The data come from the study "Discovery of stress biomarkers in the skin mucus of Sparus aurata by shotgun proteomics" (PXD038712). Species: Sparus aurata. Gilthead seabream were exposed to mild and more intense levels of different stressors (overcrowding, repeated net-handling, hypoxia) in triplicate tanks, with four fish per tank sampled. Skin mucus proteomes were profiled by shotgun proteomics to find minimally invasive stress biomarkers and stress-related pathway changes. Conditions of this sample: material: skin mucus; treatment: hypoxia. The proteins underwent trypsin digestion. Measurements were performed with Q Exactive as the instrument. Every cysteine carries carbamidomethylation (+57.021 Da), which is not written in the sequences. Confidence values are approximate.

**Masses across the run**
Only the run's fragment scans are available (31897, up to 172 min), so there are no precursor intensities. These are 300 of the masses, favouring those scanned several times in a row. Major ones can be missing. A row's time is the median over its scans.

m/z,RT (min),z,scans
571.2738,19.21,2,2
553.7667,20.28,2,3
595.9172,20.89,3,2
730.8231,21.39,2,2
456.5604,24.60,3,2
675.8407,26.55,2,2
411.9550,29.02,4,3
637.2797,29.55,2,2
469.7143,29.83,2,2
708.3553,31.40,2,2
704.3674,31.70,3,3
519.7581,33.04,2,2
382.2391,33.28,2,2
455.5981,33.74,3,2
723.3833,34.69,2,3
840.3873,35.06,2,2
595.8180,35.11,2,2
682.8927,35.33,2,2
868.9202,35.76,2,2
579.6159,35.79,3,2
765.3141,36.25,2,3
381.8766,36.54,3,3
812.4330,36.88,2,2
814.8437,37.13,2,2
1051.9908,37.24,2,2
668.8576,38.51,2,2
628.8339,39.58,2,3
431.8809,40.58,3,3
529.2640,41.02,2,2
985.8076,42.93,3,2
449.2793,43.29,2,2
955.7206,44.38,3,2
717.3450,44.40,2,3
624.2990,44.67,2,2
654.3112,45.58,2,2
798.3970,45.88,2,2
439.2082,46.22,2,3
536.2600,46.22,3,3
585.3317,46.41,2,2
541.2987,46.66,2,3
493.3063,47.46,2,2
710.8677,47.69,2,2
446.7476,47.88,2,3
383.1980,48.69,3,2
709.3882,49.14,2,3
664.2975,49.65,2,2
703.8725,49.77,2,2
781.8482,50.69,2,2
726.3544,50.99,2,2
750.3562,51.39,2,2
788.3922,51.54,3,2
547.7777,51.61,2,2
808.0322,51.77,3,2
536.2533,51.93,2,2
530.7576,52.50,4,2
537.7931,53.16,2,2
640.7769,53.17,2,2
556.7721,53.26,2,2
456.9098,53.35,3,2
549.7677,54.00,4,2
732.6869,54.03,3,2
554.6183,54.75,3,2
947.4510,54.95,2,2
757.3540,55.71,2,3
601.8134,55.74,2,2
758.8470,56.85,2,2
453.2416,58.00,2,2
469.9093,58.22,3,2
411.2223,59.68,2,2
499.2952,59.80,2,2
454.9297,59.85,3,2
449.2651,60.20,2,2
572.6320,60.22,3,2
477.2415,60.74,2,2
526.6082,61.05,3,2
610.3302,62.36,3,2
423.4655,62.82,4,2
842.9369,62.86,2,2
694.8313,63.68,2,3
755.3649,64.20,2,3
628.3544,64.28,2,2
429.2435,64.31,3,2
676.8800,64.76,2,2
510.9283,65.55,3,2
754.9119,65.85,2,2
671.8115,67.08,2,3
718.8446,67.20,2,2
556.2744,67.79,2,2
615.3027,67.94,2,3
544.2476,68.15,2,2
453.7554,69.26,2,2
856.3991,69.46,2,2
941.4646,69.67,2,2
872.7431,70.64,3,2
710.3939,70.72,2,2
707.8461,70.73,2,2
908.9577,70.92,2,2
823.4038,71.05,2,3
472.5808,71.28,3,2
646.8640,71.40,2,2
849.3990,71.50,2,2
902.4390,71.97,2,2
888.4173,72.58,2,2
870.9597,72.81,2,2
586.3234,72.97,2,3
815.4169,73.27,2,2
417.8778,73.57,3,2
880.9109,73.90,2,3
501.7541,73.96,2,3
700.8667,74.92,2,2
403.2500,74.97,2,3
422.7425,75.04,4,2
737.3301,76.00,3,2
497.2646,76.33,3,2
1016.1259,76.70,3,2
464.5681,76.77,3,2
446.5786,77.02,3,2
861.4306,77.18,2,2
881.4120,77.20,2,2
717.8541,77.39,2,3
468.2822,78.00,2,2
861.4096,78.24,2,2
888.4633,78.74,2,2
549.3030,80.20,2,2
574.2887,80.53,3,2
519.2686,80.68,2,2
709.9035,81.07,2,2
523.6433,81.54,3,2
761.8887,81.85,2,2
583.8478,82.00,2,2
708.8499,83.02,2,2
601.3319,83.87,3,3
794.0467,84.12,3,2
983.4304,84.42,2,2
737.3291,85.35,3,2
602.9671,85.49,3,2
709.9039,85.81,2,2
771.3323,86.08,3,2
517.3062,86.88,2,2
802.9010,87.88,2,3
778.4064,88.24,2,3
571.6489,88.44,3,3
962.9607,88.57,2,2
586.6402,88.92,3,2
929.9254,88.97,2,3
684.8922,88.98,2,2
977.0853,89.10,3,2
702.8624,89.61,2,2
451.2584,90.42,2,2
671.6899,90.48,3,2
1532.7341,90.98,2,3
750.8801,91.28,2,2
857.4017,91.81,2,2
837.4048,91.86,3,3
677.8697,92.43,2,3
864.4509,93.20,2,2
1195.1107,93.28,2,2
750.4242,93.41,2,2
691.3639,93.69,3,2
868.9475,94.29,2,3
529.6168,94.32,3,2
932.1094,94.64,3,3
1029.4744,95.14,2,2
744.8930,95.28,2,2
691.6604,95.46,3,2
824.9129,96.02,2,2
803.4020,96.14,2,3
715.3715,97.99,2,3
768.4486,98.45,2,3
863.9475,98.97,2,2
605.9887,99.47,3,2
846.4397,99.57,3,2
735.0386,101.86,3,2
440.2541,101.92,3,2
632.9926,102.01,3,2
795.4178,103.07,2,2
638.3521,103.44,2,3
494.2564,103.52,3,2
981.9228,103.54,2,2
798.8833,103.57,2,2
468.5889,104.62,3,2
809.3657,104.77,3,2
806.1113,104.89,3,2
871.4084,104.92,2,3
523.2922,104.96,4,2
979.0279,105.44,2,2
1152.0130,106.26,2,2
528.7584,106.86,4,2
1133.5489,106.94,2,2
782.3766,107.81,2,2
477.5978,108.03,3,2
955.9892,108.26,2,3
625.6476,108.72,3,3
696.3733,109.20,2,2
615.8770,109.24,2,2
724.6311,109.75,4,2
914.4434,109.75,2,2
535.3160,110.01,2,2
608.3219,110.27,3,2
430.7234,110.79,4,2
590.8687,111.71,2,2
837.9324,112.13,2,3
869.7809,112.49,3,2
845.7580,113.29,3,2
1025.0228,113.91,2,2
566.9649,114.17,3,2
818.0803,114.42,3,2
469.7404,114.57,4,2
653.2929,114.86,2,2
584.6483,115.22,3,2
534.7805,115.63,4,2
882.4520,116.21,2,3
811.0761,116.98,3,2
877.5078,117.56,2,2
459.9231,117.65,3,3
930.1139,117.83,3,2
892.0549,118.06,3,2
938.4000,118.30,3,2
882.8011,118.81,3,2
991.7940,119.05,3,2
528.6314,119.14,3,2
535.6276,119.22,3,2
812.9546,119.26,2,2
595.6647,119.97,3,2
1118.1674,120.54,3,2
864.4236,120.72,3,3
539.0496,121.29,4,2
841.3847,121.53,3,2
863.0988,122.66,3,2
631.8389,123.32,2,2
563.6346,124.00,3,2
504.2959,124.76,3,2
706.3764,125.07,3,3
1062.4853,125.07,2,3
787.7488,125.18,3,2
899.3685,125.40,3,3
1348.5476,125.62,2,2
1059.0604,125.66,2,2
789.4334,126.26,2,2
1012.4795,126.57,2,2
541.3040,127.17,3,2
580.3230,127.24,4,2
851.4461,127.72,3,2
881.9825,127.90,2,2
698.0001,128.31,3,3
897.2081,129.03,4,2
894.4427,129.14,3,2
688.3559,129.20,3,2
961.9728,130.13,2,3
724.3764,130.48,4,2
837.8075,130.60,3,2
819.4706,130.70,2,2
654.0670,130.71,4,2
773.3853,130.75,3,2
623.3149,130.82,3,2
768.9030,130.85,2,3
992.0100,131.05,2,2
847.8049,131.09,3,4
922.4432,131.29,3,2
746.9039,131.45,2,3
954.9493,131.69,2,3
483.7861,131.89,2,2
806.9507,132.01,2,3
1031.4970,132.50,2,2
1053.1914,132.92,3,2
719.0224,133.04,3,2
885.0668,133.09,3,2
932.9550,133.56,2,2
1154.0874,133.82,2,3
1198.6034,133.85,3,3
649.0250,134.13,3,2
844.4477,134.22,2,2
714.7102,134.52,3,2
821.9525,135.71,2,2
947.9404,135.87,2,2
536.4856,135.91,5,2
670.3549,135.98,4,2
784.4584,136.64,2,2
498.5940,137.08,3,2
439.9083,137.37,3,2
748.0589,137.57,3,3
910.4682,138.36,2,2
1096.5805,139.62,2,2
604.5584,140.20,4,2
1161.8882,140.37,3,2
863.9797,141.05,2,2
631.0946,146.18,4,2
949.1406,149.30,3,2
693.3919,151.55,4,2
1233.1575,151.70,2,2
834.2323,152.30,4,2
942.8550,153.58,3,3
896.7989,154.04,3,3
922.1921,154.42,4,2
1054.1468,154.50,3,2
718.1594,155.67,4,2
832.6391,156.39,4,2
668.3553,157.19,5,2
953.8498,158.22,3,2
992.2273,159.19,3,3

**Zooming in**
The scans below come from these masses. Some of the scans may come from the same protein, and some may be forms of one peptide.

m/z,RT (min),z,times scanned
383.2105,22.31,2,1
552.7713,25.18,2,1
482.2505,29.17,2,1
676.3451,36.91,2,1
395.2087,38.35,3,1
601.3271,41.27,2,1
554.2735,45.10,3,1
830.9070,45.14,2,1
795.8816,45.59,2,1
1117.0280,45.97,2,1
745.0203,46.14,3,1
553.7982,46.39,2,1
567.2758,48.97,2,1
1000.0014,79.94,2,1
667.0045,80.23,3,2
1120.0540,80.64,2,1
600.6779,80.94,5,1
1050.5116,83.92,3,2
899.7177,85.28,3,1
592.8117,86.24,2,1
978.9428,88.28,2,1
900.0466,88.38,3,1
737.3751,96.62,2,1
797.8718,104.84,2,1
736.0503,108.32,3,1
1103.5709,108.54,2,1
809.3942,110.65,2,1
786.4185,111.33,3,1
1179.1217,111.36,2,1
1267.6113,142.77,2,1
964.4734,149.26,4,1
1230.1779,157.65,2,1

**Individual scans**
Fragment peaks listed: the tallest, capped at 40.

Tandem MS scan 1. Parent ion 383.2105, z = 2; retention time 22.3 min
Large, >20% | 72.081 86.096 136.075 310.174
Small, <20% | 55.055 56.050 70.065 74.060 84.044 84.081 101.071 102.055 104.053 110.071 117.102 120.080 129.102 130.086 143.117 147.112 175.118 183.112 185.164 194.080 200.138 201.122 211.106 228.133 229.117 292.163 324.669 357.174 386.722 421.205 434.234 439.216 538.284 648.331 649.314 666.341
Plausible peptides:
1. VAGDLYK - highly likely, 95%
Protein: Kinectin 1 (KTN1, A0A671USY5)
Peak assignments:
- 72.081: imm. V
- 84.081: imm. K-NH3
- 86.096: imm. L/I
- 129.102: y1-H2O
- 130.086: y1-NH3
- 136.075: imm. Y
- 143.117: a2
- 147.112: y1
- 200.138: a3
- 201.122: int(DL-CO)
- 228.133: b3
- 229.117: int(DL)
- 292.163: y2-H2O
- 310.174: y2
- 324.669: y6-H2O²⁺
- 357.174: int(AGDL)
- 538.284: y4
- 648.331: y6-H2O
- 649.314: y6-NH3
- 666.341: y6

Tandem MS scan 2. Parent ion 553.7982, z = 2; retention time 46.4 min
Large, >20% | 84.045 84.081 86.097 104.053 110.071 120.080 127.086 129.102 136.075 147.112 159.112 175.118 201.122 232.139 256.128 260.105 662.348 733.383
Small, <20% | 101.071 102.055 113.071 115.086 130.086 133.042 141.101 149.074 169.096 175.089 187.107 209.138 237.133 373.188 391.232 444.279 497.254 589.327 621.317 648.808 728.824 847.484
Plausible peptides:
1. MQLLGSAGTTK - more likely than not, 80%
2. VSSVAPSSPFK selected as M+1 - less likely, 10%
Protein: Ribosome quality control complex subunit NEMF (NEMF, A0A671V5B2), if the peptide is right
Peak assignments, assuming the first:
- 84.045: imm. Q-NH3
- 84.081: imm. K-NH3
- 86.097: imm. L/I
- 101.071: imm. Q
- 104.053: imm. M
- 129.102: y1-H2O
- 130.086: y1-NH3
- 147.112: y1
- 260.105: b2
- 373.188: b3
- 621.317: y7
- 847.484: y9

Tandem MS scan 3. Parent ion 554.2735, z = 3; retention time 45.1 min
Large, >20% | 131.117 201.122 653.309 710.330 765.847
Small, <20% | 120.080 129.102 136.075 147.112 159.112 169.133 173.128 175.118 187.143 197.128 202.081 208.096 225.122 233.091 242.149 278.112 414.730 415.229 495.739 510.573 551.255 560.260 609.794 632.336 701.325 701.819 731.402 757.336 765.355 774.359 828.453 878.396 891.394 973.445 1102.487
Plausible peptides:
1. LQNSVEQEESRWR - almost certain, 99%
Protein: Kinectin 1 (KTN1, A0A671USY5)
Peak assignments:
- 175.118: y1
- 202.081: int(NS)
- 225.122: b2-NH3
- 242.149: b2
- 495.739: y7²⁺
- 551.255: y8-H2O²⁺
- 560.260: y8²⁺
- 609.794: y9²⁺
- 653.309: y10²⁺
- 701.325: y11-H2O²⁺
- 701.819: y11-NH3²⁺
- 710.330: y11²⁺
- 765.355: y12-H2O²⁺
- 765.847: y12-NH3²⁺
- 774.359: y12²⁺
- 973.445: y7-NH3
- 1102.487: y8-NH3

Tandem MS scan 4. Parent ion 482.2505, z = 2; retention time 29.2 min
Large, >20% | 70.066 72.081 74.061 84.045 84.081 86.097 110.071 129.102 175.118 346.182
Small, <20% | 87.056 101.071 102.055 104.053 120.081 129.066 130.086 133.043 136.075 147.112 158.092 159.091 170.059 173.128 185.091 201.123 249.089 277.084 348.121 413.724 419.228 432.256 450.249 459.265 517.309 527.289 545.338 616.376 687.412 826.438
Plausible peptides:
1. M[Oxidation]EAALSAVR - almost certain, 99%
Protein: Gelsolin (GSN, A0A671U3D8)
Peak assignments:
- 72.081: imm. V
- 84.045: imm. E-H2O
- 86.097: imm. L/I
- 102.055: imm. E
- 104.053: imm. M
- 158.092: y1-NH3
- 173.128: int(LS-CO)
- 175.118: y1
- 201.123: int(LS)
- 249.089: a2
- 277.084: b2
- 348.121: b3
- 432.256: y4
- 450.249: prec-CH4SO²⁺
- 545.338: y5
- 616.376: y6
- 687.412: y7

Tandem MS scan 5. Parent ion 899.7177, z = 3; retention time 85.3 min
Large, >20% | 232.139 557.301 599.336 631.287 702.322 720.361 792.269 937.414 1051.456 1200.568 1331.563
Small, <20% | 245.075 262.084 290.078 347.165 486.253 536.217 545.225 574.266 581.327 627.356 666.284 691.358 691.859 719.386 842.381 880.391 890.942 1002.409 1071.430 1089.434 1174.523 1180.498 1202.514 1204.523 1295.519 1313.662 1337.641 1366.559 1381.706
Plausible peptides:
1. CEDCARPLSIEADENGCYPLDGR - almost certain, 99%
Protein: Zyxin (zyx, A0A671WFN3)
Peak assignments:
- 232.139: y2
- 245.075: int(ED)
- 262.084: a2
- 290.078: b2
- 347.165: y3
- 536.217: b9-H2O²⁺
- 545.225: b9²⁺
- 557.301: y5
- 666.284: b11²⁺
- 720.361: y6
- 792.269: b6
- 880.391: y7
- 937.414: y8
- 1002.409: b8
- 1051.456: y9
- 1071.430: b9-H2O
- 1089.434: b9
- 1174.523: a10
- 1180.498: y10
- 1202.514: b10
- 1204.523: y21²⁺
- 1295.519: y11
- 1331.563: b11
- 1366.559: y12

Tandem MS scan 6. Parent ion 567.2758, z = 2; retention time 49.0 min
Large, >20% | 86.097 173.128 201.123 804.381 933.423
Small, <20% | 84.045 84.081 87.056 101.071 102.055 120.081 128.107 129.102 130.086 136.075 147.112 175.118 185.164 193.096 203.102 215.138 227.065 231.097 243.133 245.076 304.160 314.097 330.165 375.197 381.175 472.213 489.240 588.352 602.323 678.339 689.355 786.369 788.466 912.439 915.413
Plausible peptides:
1. SLEDSLNAER - almost certain, 99%
Protein: Kinectin 1 (KTN1, A0A671USY5)
Peak assignments:
- 84.045: imm. E-H2O
- 86.097: imm. L/I
- 87.056: imm. N
- 102.055: imm. E
- 173.128: a2
- 175.118: y1
- 201.123: b2
- 215.138: int(LE-CO)
- 227.065: int(ED-H2O)
- 243.133: int(LE)
- 245.076: int(ED)
- 304.160: y2
- 330.165: b3
- 375.197: y3
- 472.213: y4-NH3
- 489.240: y4
- 602.323: y5
- 689.355: y6
- 786.369: y7-H2O
- 804.381: y7
- 915.413: y8-H2O
- 933.423: y8

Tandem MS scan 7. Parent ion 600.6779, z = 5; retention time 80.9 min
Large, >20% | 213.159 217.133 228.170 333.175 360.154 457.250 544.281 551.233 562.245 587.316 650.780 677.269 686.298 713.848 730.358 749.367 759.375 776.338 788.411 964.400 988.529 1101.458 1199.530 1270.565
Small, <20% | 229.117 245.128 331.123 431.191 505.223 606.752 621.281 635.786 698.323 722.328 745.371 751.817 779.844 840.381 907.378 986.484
Plausible peptides:
1. KVPFDASTLHQSDAMAAQHGMVDGGDGEK - almost certain, 99%
Protein: Gelsolin (GSN, A0A671U3D8)
Peak assignments:
- 217.133: int(PF-CO)
- 228.170: b2
- 245.128: int(PF)
- 331.123: int(QSD)
- 333.175: y3
- 360.154: int(PFD)
- 431.191: int(PFDA)
- 505.223: y5
- 551.233: y11²⁺
- 562.245: y6
- 587.316: b5
- 606.752: y12-NH3²⁺
- 650.780: y13²⁺
- 677.269: y7
- 686.298: y14²⁺
- 713.848: b13²⁺
- 749.367: b14²⁺
- 751.817: y15²⁺
- 776.338: y8
- 907.378: y9
- 964.400: y10
- 1101.458: y11

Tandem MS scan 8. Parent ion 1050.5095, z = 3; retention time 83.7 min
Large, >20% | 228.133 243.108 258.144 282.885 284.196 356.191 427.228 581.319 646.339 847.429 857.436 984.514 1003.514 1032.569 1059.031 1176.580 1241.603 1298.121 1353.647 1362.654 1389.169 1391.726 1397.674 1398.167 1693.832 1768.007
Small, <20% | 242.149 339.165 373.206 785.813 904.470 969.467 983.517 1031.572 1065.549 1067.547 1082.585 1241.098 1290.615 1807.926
Plausible peptides:
1. NLQAQNESMQAQISSQATHVSHIEEIQK - highly likely, 90%
Protein: Kinectin 1 (KTN1, A0A671USY5)
Peak assignments:
- 228.133: b2
- 242.149: int(LQ)
- 243.108: int(QN)
- 258.144: y2-NH3
- 339.165: b3-NH3
- 356.191: b3
- 427.228: b4
- 646.339: y5
- 847.429: y15²⁺
- 983.517: y8
- 1003.514: y18²⁺
- 1059.031: y19-NH3²⁺
- 1065.549: y9-NH3
- 1067.547: y19²⁺
- 1082.585: y9
- 1176.580: y21²⁺
- 1241.098: y22²⁺
- 1241.603: y22²⁺ iso1
- 1298.121: y23²⁺
- 1353.647: y24-NH3²⁺
- 1389.169: y25-NH3²⁺
- 1391.726: y12
- 1397.674: y25²⁺
- 1398.167: y25²⁺ iso1
- 1693.832: y15

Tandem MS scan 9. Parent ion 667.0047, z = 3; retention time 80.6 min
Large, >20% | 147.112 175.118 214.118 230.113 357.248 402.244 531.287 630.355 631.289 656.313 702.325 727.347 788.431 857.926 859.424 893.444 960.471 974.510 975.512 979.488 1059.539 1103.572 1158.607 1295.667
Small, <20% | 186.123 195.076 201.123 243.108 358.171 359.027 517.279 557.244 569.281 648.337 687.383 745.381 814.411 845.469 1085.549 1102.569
Plausible peptides:
1. GGVASGFQHVVTNDVEVQR - almost certain, 99%
Protein: Gelsolin (GSN, A0A671U3D8)
Peak assignments:
- 175.118: y1
- 186.123: a3
- 201.123: int(VT)
- 214.118: b3
- 402.244: y3
- 531.287: y4
- 630.355: y5
- 648.337: y11²⁺
- 745.381: y6
- 814.411: y14²⁺
- 857.926: y15²⁺
- 859.424: y7
- 893.444: y16²⁺
- 960.471: y8
- 1059.539: y9
- 1158.607: y10
- 1295.667: y11

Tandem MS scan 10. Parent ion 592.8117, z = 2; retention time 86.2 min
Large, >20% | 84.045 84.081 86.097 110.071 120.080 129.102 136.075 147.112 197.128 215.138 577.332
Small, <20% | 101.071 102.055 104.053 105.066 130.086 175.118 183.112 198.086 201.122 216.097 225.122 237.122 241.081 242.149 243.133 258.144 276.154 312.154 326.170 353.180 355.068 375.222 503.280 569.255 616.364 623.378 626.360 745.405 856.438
Plausible peptides:
1. [Gln->pyro-Glu]-QLSQELQVEK - almost certain, 99%
Protein: Kinectin 1 (KTN1, A0A671USY5)
Peak assignments:
- 84.045: a1
- 84.081: imm. K-NH3
- 86.097: imm. L/I
- 101.071: imm. Q
- 102.055: imm. E
- 129.102: y1-H2O
- 130.086: y1-NH3
- 147.112: y1
- 183.112: int(LS-H2O)
- 197.128: a2
- 198.086: int(SQ-H2O)
- 201.122: int(LS)
- 215.138: int(EL-CO)
- 216.097: int(SQ)
- 225.122: b2
- 242.149: int(LQ)
- 243.133: int(EL)
- 258.144: y2-H2O
- 276.154: y2
- 312.154: b3
- 375.222: y3
- 503.280: y4
- 569.255: b5
- 616.364: y5
- 745.405: y6
- 856.438: y7-NH3

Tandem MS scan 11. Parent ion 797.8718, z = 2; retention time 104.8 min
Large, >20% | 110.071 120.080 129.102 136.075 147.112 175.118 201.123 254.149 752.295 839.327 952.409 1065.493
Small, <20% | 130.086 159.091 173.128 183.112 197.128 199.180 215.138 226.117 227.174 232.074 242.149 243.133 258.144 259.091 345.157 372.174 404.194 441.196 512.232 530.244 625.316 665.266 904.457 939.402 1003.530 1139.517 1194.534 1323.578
Plausible peptides:
1. ASIEELLSSCSGADR - almost certain, 99%
Protein: Tubulin-specific chaperone C (TBCC, A0A671X8M0)
Peak assignments:
- 173.128: int(SI-CO)
- 175.118: y1
- 183.112: int(SI-H2O)
- 199.180: int(LL-CO)
- 201.123: int(SI)
- 215.138: int(IE-CO)
- 227.174: int(LL)
- 243.133: int(IE)
- 254.149: b3-H2O
- 259.091: int(EE)
- 372.174: int(IEE)
- 512.232: b5-H2O
- 530.244: b5
- 625.316: b6-H2O
- 665.266: y6
- 752.295: y7
- 839.327: y8
- 952.409: y9
- 1065.493: y10
- 1194.534: y11
- 1323.578: y12

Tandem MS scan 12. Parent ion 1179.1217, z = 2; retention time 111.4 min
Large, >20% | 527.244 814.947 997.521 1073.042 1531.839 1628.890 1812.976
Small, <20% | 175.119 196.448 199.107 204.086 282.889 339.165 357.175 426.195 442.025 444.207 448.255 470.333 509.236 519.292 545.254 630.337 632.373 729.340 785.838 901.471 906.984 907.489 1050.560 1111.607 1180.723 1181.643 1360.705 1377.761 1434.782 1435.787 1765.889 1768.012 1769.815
Plausible peptides:
1. TPSASTPSPPGPVAIPGGGVPLNMR - almost certain, 99%
Protein: Zyxin (zyx, A0A671WFN3)
Peak assignments:
- 175.119: y1
- 199.107: b2
- 339.165: b4-H2O
- 357.175: b4
- 426.195: b5-H2O
- 444.207: b5
- 448.255: int(PPGPV)
- 519.292: int(PPGPVA)
- 527.244: b6-H2O
- 545.254: b6
- 630.337: y5
- 729.340: b8
- 814.947: y17²⁺
- 906.984: y19²⁺
- 907.489: y19²⁺ iso1
- 997.521: y10
- 1181.643: y12
- 1360.705: b15
- 1377.761: y14
- 1434.782: y15
- 1435.787: y15 iso1
- 1531.839: y16
- 1628.890: y17
- 1812.976: y19

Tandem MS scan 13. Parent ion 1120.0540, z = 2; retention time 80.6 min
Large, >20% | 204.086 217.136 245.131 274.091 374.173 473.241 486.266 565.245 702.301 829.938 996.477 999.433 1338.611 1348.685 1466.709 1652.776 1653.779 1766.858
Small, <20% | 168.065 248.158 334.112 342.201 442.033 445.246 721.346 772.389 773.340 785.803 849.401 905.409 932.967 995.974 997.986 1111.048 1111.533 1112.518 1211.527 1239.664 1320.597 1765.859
Plausible peptides:
1. MLEVLGEKPELPEAHSDDTK selected as M+1 - almost certain, 99%
Protein: Gelsolin (GSN, A0A671U3D8)
Peak assignments:
- 217.136: a2
- 245.131: b2
- 248.158: y2
- 342.201: int(LEV)
- 374.173: b3
- 445.246: a4
- 473.241: b4
- 565.245: y5
- 702.301: y6
- 772.389: b7
- 773.340: y7
- 932.967: y17²⁺
- 995.974: b18²⁺
- 996.477: b18²⁺ iso1
- 999.433: y9
- 1112.518: y10
- 1239.664: b11
- 1320.597: y12-H2O
- 1338.611: y12
- 1466.709: y13
- 1652.776: y15
- 1653.779: y15 iso1
- 1765.859: y16
- 1766.858: y16 iso1

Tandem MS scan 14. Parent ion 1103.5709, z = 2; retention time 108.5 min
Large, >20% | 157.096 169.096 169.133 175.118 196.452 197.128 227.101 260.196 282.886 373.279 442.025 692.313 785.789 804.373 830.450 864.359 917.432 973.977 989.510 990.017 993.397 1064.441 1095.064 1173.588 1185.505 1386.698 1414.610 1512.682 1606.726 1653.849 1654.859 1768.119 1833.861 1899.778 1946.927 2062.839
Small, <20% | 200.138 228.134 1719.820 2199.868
Plausible peptides:
1. LDGSYTEAIRQNEELNLLK - highly likely, 90%
Protein: Kinectin 1 (KTN1, A0A671USY5)
Peak assignments:
- 260.196: y2
- 373.279: y3
- 917.432: b16²⁺
- 973.977: b17²⁺
- 989.510: y17²⁺
- 990.017: y17²⁺ iso1
- 1095.064: prec-NH3²⁺
- 1606.726: b14
- 1719.820: b15
- 1833.861: b16
- 1946.927: b17

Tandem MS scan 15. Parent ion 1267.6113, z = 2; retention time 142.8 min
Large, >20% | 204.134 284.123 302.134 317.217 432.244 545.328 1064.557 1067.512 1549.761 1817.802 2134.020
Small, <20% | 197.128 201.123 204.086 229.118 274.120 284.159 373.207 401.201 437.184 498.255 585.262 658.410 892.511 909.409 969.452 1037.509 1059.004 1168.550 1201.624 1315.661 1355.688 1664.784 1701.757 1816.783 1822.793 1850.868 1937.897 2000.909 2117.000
Plausible peptides:
1. ATEVPVSWDSFNHGDSFILDLGK - almost certain, 99%
Protein: Gelsolin (GSN, A0A671U3D8)
Peak assignments:
- 197.128: int(VP)
- 201.123: int(EV-CO)
- 204.134: y2
- 229.118: int(EV)
- 284.123: b3-H2O
- 284.159: int(PVS)
- 302.134: b3
- 317.217: y3
- 373.207: a4
- 401.201: b4
- 432.244: y4
- 498.255: b5
- 545.328: y5
- 585.262: int(PVSWD)
- 658.410: y6
- 892.511: y8
- 969.452: y17²⁺
- 1059.004: y19-NH3²⁺
- 1064.557: y10
- 1067.512: y19²⁺
- 1201.624: y11
- 1315.661: y12
- 1549.761: y14
- 1664.784: y15
- 1850.868: y16
- 1937.897: y17
- 2117.000: y19-NH3
- 2134.020: y19

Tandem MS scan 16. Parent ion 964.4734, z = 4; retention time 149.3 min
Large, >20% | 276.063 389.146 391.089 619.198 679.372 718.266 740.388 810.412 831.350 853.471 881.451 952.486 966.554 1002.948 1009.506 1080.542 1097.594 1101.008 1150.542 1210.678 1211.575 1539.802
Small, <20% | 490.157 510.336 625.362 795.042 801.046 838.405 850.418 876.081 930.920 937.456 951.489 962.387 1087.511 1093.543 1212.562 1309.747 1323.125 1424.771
Plausible peptides:
1. IQDEDRESQFGYVHGVSGPVVTATAMAGAAMYELVR - highly likely, 90%
Protein: H(+)-transporting two-sector ATPase (ATP6V1A, A0A671TRX5)
Peak assignments:
- 679.372: y5
- 801.046: b22³⁺
- 810.412: y6
- 881.451: y7
- 930.920: b16²⁺
- 952.486: y8
- 1002.948: b18²⁺
- 1009.506: y9
- 1080.542: y10
- 1101.008: b20²⁺
- 1150.542: b21²⁺
- 1211.575: y11

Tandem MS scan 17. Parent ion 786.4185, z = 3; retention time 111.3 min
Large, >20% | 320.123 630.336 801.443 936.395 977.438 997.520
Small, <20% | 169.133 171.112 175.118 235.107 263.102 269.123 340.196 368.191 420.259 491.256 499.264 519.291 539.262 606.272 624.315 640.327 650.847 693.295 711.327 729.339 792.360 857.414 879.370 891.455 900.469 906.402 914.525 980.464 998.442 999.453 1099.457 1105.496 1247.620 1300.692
Same neutral mass as scan 12, at another charge and at about the same time. Shared peaks include scan 12's b8, y1, y5 and y10.
Plausible peptides:
1. TPSASTPSPPGPVAIPGGGVPLNMR - highly likely, 90%
Protein: Zyxin (zyx, A0A671WFN3)
Peak assignments:
- 171.112: a2
- 175.118: y1
- 269.123: int(PGGG)
- 368.191: int(PGGGV)
- 499.264: y10²⁺
- 519.291: int(PPGPVA)
- 630.336: y5
- 711.327: b8-H2O
- 729.339: b8
- 900.469: y9
- 980.464: b11
- 997.520: y10
- 1247.620: b14
Probably mixed in: DFGFQANWDSTGAR, 2+, precursor 786.35. Ions: b2 263.102, b3 320.123, y5 491.256, y7 792.360, y8 906.402, y9 977.438, y10 1105.496

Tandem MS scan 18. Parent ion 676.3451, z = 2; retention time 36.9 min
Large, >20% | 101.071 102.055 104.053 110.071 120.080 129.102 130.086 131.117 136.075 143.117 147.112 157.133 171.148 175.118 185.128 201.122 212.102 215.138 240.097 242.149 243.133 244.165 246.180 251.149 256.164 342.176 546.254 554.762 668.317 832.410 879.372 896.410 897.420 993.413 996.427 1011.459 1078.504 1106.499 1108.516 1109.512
Plausible peptides:
1. RFVSGGCDNLVK - highly likely, 90%
Protein: Protein SEC13 homolog (SEC13, A0A671U550)
Peak assignments:
- 120.080: imm. F
- 129.102: y1-H2O
- 130.086: y1-NH3
- 147.112: y1
- 246.180: y2
- 879.372: b8
- 993.413: b9
- 1078.504: a10
- 1106.499: b10

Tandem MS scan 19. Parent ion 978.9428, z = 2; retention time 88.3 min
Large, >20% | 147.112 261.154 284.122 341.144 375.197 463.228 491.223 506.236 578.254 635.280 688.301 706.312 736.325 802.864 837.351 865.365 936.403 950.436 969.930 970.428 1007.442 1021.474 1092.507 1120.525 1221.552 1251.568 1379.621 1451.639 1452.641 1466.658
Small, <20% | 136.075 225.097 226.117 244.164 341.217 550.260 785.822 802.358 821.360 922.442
Plausible peptides:
1. [Gln->pyro-Glu]-QELHSQMLAAETEMNNK - almost certain, 99%
Protein: Kinectin 1 (KTN1, A0A671USY5)
Peak assignments:
- 147.112: y1
- 225.097: int(HS)
- 261.154: y2
- 375.197: y3
- 463.228: a4
- 491.223: b4
- 506.236: y4
- 550.260: a5
- 578.254: b5
- 635.280: y5
- 688.301: b6-H2O
- 706.312: b6
- 736.325: y6
- 802.358: y14²⁺
- 802.864: y14²⁺ iso1
- 837.351: b7
- 865.365: y7
- 922.442: a8
- 936.403: y8
- 950.436: b8
- 969.930: prec-H2O²⁺
- 970.428: prec-NH3²⁺
- 1007.442: y9
- 1021.474: b9
- 1092.507: b10
- 1120.525: y10
- 1221.552: b11
- 1251.568: y11
- 1379.621: y12
- 1451.639: b13
- 1452.641: b13 iso1
- 1466.658: y13

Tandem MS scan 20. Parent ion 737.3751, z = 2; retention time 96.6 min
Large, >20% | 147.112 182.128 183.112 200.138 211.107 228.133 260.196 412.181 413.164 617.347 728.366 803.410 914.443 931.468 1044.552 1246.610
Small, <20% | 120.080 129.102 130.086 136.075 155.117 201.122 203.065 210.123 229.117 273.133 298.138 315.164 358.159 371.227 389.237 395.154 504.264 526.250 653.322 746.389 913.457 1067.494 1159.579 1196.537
Plausible peptides:
1. QVSDLQGELDELK - almost certain, 99%
Protein: Kinectin 1 (KTN1, A0A671USY5)
Peak assignments:
- 129.102: y1-H2O
- 130.086: y1-NH3
- 147.112: y1
- 200.138: a2
- 201.122: int(DL-CO)
- 203.065: int(SD)
- 210.123: b2-H2O
- 211.107: b2-NH3
- 228.133: b2
- 229.117: int(DL)
- 260.196: y2
- 298.138: b3-NH3
- 315.164: b3
- 358.159: int(ELD)
- 371.227: y3-H2O
- 389.237: y3
- 412.181: b4-H2O
- 413.164: b4-NH3
- 504.264: y4
- 526.250: b5-NH3
- 617.347: y5
- 653.322: b6-H2O
- 746.389: y6
- 803.410: y7
- 913.457: y8-H2O
- 914.443: y8-NH3
- 931.468: y8
- 1044.552: y9
- 1067.494: b10-H2O
- 1159.579: y10
- 1196.537: b11-H2O
- 1246.610: y11

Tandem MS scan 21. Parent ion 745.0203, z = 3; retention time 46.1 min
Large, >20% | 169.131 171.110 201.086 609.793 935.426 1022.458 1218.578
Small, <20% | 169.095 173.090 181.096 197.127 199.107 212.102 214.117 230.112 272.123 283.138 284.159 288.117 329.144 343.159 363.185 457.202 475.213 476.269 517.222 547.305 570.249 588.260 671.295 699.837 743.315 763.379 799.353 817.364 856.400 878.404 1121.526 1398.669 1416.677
Plausible peptides:
1. AAAESSATQPTPVSGDSEALSEK - almost certain, 99%
Protein: Kinectin 1 (KTN1, A0A671USY5)
Peak assignments:
- 169.131: int(PV-CO)
- 171.110: int(PT-CO)
- 173.090: y3-H2O²⁺
- 181.096: int(PT-H2O)
- 197.127: int(PV)
- 199.107: int(PT)
- 201.086: int(AE)
- 212.102: int(TQ-H2O)
- 214.117: b3
- 230.112: int(TQ)
- 272.123: int(AAE)
- 284.159: int(PVS)
- 288.117: int(AES)
- 343.159: b4
- 363.185: y3
- 476.269: y4
- 517.222: b6
- 547.305: y5
- 570.249: b7-H2O
- 588.260: b7
- 609.793: y12²⁺
- 671.295: b8-H2O
- 699.837: y14-H2O²⁺
- 763.379: y7
- 799.353: b9-H2O
- 817.364: b9
- 878.404: y8
- 935.426: y9
- 1022.458: y10
- 1121.526: y11
- 1218.578: y12
- 1398.669: y14-H2O
- 1416.677: y14

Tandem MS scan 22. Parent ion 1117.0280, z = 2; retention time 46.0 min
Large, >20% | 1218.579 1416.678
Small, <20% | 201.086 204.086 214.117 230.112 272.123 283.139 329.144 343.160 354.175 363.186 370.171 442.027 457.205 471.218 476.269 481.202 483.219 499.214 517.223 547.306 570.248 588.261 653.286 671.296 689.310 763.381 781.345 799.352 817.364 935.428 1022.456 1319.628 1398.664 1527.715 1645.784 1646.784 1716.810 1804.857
The same neutral mass as scan 21, at another charge and at about the same time. Shared peaks include scan 21's y3, y4, y5, y7, y9, y10, y12 and y14.
Plausible peptides:
1. AAAESSATQPTPVSGDSEALSEK - almost certain, 99%
Protein: Kinectin 1 (KTN1, A0A671USY5)
Peak assignments:
- 201.086: int(AE)
- 214.117: b3
- 230.112: int(TQ)
- 272.123: int(AAE)
- 343.160: b4
- 363.186: y3
- 476.269: y4
- 499.214: b6-H2O
- 517.223: b6
- 547.306: y5
- 570.248: b7-H2O
- 588.261: b7
- 671.296: b8-H2O
- 689.310: b8
- 763.381: y7
- 799.352: b9-H2O
- 817.364: b9
- 935.428: y9
- 1022.456: y10
- 1218.579: y12
- 1319.628: y13
- 1398.664: y14-H2O
- 1416.678: y14
- 1527.715: y15-NH3
- 1645.784: y16
- 1646.784: y16 iso1
- 1716.810: y17

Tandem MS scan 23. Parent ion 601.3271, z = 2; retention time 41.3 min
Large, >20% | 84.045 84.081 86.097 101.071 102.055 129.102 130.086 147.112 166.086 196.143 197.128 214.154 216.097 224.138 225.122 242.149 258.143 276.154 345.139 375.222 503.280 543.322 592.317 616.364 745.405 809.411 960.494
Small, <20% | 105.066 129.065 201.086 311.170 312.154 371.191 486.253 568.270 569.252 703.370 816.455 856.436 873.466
Against scan 10, this peptide measures about 17.03 Da heavier. Shared peaks include that scan's y1, y2, y3, y4, y5 and y6. Shifted by that mass: scan 10's b2 to 242.149.
Plausible peptides:
1. QLSQELQVEK - almost certain, 99%
Protein: Kinectin 1 (KTN1, A0A671USY5)
Peak assignments:
- 84.045: imm. E-H2O
- 84.081: imm. K-NH3
- 86.097: imm. L/I
- 101.071: a1
- 102.055: imm. E
- 129.102: y1-H2O
- 130.086: y1-NH3
- 147.112: y1
- 214.154: a2
- 216.097: int(SQ)
- 224.138: b2-H2O
- 225.122: b2-NH3
- 242.149: b2
- 258.143: y2-H2O
- 276.154: y2
- 311.170: b3-H2O
- 312.154: b3-NH3
- 345.139: int(SQE)
- 371.191: int(QEL)
- 375.222: y3
- 486.253: y4-NH3
- 503.280: y4
- 568.270: b5-H2O
- 569.252: b5-NH3
- 592.317: prec-H2O²⁺
- 616.364: y5
- 745.405: y6
- 809.411: b7-H2O
- 856.436: y7-NH3
- 873.466: y7
- 960.494: y8

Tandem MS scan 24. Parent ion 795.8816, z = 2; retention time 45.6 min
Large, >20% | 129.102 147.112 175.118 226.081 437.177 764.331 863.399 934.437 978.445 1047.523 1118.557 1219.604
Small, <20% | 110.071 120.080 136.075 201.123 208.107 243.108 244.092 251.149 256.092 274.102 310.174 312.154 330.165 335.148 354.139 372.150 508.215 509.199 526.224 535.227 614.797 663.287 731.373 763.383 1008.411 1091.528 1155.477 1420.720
Plausible peptides:
1. ENQTALAVTQAECR - almost certain, 99%
Protein: Kinectin 1 (KTN1, A0A671USY5)
Peak assignments:
- 175.118: y1
- 201.123: int(VT)
- 226.081: b2-H2O
- 243.108: int(NQ)
- 244.092: b2
- 335.148: y2
- 354.139: b3-H2O
- 372.150: b3
- 526.224: b5-H2O
- 535.227: y4
- 663.287: y5
- 764.331: y6
- 863.399: y7
- 934.437: y8
- 1047.523: y9
- 1118.557: y10
- 1219.604: y11

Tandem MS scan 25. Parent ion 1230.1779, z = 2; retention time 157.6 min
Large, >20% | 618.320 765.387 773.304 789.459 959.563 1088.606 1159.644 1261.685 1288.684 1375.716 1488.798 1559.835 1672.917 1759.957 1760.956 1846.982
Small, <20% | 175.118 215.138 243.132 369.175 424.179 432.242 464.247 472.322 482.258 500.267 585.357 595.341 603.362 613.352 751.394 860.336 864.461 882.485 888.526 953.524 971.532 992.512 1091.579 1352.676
Plausible peptides:
1. ELLSGLSSLALSEAEAVSVMALLR - almost certain, 99%
Protein: Kinectin 1 (KTN1, A0A671USY5)
Peak assignments:
- 175.118: y1
- 215.138: a2
- 243.132: b2
- 472.322: y4
- 482.258: b5-H2O
- 500.267: b5
- 585.357: a6
- 595.341: b6-H2O
- 603.362: y5
- 613.352: b6
- 789.459: y7
- 882.485: b9-H2O
- 888.526: y8
- 953.524: b10-H2O
- 959.563: y9
- 971.532: b10
- 1088.606: y10
- 1159.644: y11
- 1288.684: y12
- 1375.716: y13
- 1488.798: y14
- 1559.835: y15
- 1672.917: y16
- 1759.957: y17
- 1760.956: y17 iso1
- 1846.982: y18
Probably mixed in: EGSVSIVGAVSPPGGDFSDPVTSATLGIVQVFWGLDK, 3+, precursor 1230.30. Ions: y4 432.242, y5 618.320, y6 765.387, y7 864.461, y8 992.512, y9 1091.579, y11 1261.685

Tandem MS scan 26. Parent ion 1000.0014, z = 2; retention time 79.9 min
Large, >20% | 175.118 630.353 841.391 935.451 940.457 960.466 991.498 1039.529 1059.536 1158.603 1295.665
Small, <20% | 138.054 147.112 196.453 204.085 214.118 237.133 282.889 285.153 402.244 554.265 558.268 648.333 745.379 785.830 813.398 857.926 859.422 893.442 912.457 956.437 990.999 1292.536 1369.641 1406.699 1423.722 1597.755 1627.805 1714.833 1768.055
The same neutral mass as scan 9, in a different charge state. Shared peaks include that scan's y7, y8, y9, y10, y11, y11²⁺, y15²⁺ and y16²⁺.
Plausible peptides:
1. GGVASGFQHVVTNDVEVQR - almost certain, 99%
Protein: Gelsolin (GSN, A0A671U3D8)
Peak assignments:
- 175.118: y1
- 214.118: b3
- 237.133: int(HV)
- 285.153: b4
- 402.244: y3
- 558.268: b7-H2O
- 630.353: y5
- 648.333: y11²⁺
- 745.379: y6
- 813.398: a9
- 841.391: b9
- 857.926: y15²⁺
- 859.422: y7
- 893.442: y16²⁺
- 912.457: a10
- 940.457: b10
- 960.466: y8
- 990.999: prec-H2O²⁺
- 991.498: prec-H2O²⁺ iso1
- 1039.529: b11
- 1059.536: y9
- 1158.603: y10
- 1295.665: y11
- 1369.641: b14
- 1406.699: y12-NH3
- 1423.722: y12
- 1597.755: b16
- 1627.805: y14
- 1714.833: y15

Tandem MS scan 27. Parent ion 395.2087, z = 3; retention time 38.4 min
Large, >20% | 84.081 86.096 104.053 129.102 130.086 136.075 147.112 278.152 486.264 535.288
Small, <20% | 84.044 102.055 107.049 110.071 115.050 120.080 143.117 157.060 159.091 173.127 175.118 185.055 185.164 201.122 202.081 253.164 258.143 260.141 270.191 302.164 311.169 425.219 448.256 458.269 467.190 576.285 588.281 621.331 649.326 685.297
Plausible peptides:
1. LRSEYSGLMK - almost certain, 99%
Protein: Kinectin 1 (KTN1, A0A671USY5)
Peak assignments:
- 84.044: imm. E-H2O
- 84.081: imm. K-NH3
- 86.096: imm. L/I
- 102.055: imm. E
- 104.053: imm. M
- 129.102: y1-H2O
- 130.086: y1-NH3
- 136.075: imm. Y
- 147.112: y1
- 253.164: b2-NH3
- 258.143: int(SGL)
- 260.141: y2-H2O
- 270.191: b2
- 278.152: y2
- 448.256: y4
- 458.269: a4
- 486.264: b4
- 535.288: y5
- 621.331: a5
- 649.326: b5

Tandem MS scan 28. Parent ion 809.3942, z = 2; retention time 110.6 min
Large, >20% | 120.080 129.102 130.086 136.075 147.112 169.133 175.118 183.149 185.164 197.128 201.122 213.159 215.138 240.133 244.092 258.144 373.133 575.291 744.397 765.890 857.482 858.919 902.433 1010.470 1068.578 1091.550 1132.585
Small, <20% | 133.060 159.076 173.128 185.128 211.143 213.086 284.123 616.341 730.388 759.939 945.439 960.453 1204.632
Plausible peptides:
1. DQEIQM[Oxidation]LQAELGAR - highly likely, 90%
Protein: Kinectin 1 (KTN1, A0A671USY5)
Peak assignments:
- 175.118: y1
- 244.092: b2
- 373.133: b3
- 616.341: y6
- 744.397: y7
- 857.482: y8
- 1068.578: y10-CH4SO

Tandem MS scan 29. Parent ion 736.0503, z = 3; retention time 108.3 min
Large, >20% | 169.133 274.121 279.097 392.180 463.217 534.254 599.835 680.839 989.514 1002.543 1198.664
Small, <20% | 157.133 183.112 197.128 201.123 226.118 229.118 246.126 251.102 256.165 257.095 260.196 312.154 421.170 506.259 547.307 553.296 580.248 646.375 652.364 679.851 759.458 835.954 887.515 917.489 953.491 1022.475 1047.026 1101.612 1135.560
Plausible peptides:
1. LDGSYTEAIRQNEELNLLK - highly likely, 90%
Protein: Kinectin 1 (KTN1, A0A671USY5)
Peak assignments:
- 201.123: a2
- 229.118: b2
- 260.196: y2
- 835.954: y14²⁺
- 917.489: y15²⁺
- 989.514: y17²⁺
- 1047.026: y18²⁺

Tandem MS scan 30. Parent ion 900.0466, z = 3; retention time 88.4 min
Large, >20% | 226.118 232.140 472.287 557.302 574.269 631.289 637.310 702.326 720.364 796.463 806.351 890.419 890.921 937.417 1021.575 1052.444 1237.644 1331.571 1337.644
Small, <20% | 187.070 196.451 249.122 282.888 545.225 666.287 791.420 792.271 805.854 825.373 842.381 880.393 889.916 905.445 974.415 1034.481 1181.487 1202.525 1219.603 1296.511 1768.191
Compared with scan 5, the neutral mass is about 0.99 Da heavier. Recurring here: that scan's b10, b11, b11²⁺, y2, y5, y6, y7 and y8. Moved by the same mass: scan 5's y9 to 1052.444, y10 to 1181.487, y11 to 1296.511.
Plausible peptides:
1. CEDCARPLSIEADEN[Deamidated]GCYPLDGR - almost certain, 99%
Protein: Zyxin (zyx, A0A671WFN3)
Peak assignments:
- 232.140: y2
- 545.225: b9²⁺
- 557.302: y5
- 666.287: b11²⁺
- 720.364: y6
- 792.271: b6
- 880.393: y7
- 937.417: y8
- 1052.444: y9
- 1181.487: y10
- 1202.525: b10
- 1296.511: y11
- 1331.571: b11

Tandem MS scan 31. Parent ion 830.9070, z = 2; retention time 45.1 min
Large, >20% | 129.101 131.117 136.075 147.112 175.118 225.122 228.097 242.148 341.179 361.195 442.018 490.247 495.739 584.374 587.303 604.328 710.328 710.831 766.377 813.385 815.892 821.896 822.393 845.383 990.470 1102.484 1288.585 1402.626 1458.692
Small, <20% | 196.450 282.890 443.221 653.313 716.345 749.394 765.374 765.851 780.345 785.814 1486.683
The same neutral mass as scan 3, at another charge and at about the same time. Recurring here: that scan's b2, y1, y7²⁺, y10²⁺ and y11²⁺.
Plausible peptides:
1. LQNSVEQEESRWR - almost certain, 99%
Protein: Kinectin 1 (KTN1, A0A671USY5)
Peak assignments:
- 175.118: y1
- 225.122: b2-NH3
- 242.148: b2
- 361.195: y2
- 443.221: b4
- 495.739: y7²⁺
- 587.303: y4-NH3
- 604.328: y4
- 653.313: y10²⁺
- 710.328: y11²⁺
- 710.831: y11²⁺ iso1
- 716.345: y5-NH3
- 765.851: y12-NH3²⁺
- 821.896: prec-H2O²⁺
- 822.393: prec-NH3²⁺
- 845.383: y6-NH3
- 990.470: y7
- 1102.484: y8-NH3
- 1288.585: y10-NH3
- 1402.626: y11-NH3
- 1458.692: a12
- 1486.683: b12

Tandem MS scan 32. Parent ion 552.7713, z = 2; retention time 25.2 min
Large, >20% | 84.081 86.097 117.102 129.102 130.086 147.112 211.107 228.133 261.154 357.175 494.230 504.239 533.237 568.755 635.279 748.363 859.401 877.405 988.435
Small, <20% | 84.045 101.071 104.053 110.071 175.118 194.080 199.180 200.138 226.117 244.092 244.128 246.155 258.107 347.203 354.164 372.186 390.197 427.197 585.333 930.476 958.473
Plausible peptides:
1. VQELMNENK - almost certain, 99%
Protein: Kinectin 1 (KTN1, A0A671USY5)
Peak assignments:
- 84.045: imm. E-H2O
- 84.081: imm. K-NH3
- 86.097: imm. L/I
- 101.071: imm. Q
- 104.053: imm. M
- 129.102: y1-H2O
- 130.086: y1-NH3
- 147.112: y1
- 200.138: a2
- 211.107: b2-NH3
- 228.133: b2
- 244.092: int(NE)
- 244.128: y2-NH3
- 258.107: int(QE)
- 261.154: y2
- 357.175: b3
- 372.186: y3-H2O
- 390.197: y3
- 494.230: y8-H2O²⁺
- 504.239: y4
- 635.279: y5
- 748.363: y6
- 859.401: y7-H2O
- 877.405: y7
- 988.435: y8-NH3

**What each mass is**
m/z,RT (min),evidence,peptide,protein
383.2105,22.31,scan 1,VAGDLYK,KTN1
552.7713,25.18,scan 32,VQELMNENK,KTN1
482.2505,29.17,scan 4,M[Oxidation]EAALSAVR,GSN
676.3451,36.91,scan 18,RFVSGGCDNLVK,SEC13
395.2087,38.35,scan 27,LRSEYSGLMK,KTN1
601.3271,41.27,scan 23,QLSQELQVEK,KTN1
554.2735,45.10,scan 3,LQNSVEQEESRWR,KTN1
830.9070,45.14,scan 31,LQNSVEQEESRWR,KTN1
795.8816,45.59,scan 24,ENQTALAVTQAECR,KTN1
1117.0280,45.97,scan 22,AAAESSATQPTPVSGDSEALSEK,KTN1
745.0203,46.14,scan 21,AAAESSATQPTPVSGDSEALSEK,KTN1
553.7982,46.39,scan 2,MQLLGSAGTTK (uncertain),"NEMF, if the peptide is right"
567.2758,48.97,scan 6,SLEDSLNAER,KTN1
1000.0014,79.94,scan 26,GGVASGFQHVVTNDVEVQR,GSN
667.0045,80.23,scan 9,GGVASGFQHVVTNDVEVQR,GSN
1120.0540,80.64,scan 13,MLEVLGEKPELPEAHSDDTK selected as M+1,GSN
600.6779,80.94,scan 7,KVPFDASTLHQSDAMAAQHGMVDGGDGEK,GSN
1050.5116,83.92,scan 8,NLQAQNESMQAQISSQATHVSHIEEIQK,KTN1
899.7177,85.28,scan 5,CEDCARPLSIEADENGCYPLDGR,zyx
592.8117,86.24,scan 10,[Gln->pyro-Glu]-QLSQELQVEK,KTN1
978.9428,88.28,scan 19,[Gln->pyro-Glu]-QELHSQMLAAETEMNNK,KTN1
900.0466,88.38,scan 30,CEDCARPLSIEADEN[Deamidated]GCYPLDGR,zyx
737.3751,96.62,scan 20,QVSDLQGELDELK,KTN1
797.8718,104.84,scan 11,ASIEELLSSCSGADR,TBCC
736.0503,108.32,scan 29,LDGSYTEAIRQNEELNLLK,KTN1
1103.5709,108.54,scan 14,LDGSYTEAIRQNEELNLLK,KTN1
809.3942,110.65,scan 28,DQEIQM[Oxidation]LQAELGAR,KTN1
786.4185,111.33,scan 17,TPSASTPSPPGPVAIPGGGVPLNMR,zyx
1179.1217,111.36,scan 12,TPSASTPSPPGPVAIPGGGVPLNMR,zyx
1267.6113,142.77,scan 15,ATEVPVSWDSFNHGDSFILDLGK,GSN
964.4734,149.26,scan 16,IQDEDRESQFGYVHGVSGPVVTATAMAGAAMYELVR,ATP6V1A
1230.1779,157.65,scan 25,ELLSGLSSLALSEAEAVSVMALLR,KTN1

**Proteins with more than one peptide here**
- Scans 1, 3, 6, 8, 10, 14, 19, 20, 21, 22, 23, 24, 25, 27, 28, 29, 31 and 32: 14 peptides of Kinectin 1 (KTN1, A0A671USY5). These scans cover residues 330-353, 397-406, 491-500, 563-579, 624-660, 671-680, 866-879, 914-926, 938-951, 979-1001, 1033-1045, 1120-1138 and 1158-1164 of its 1242 residues.
- Scans 4, 7, 9, 13, 15 and 26: 5 peptides of Gelsolin (GSN, A0A671U3D8). These scans cover residues 171-189, 201-223, 271-290, 424-452 and 725-733 of its 784 residues.
- Scans 5, 12, 17 and 30: 2 peptides of Zyxin (zyx, A0A671WFN3). These scans cover residues 380-404 and 588-610 of its 626 residues.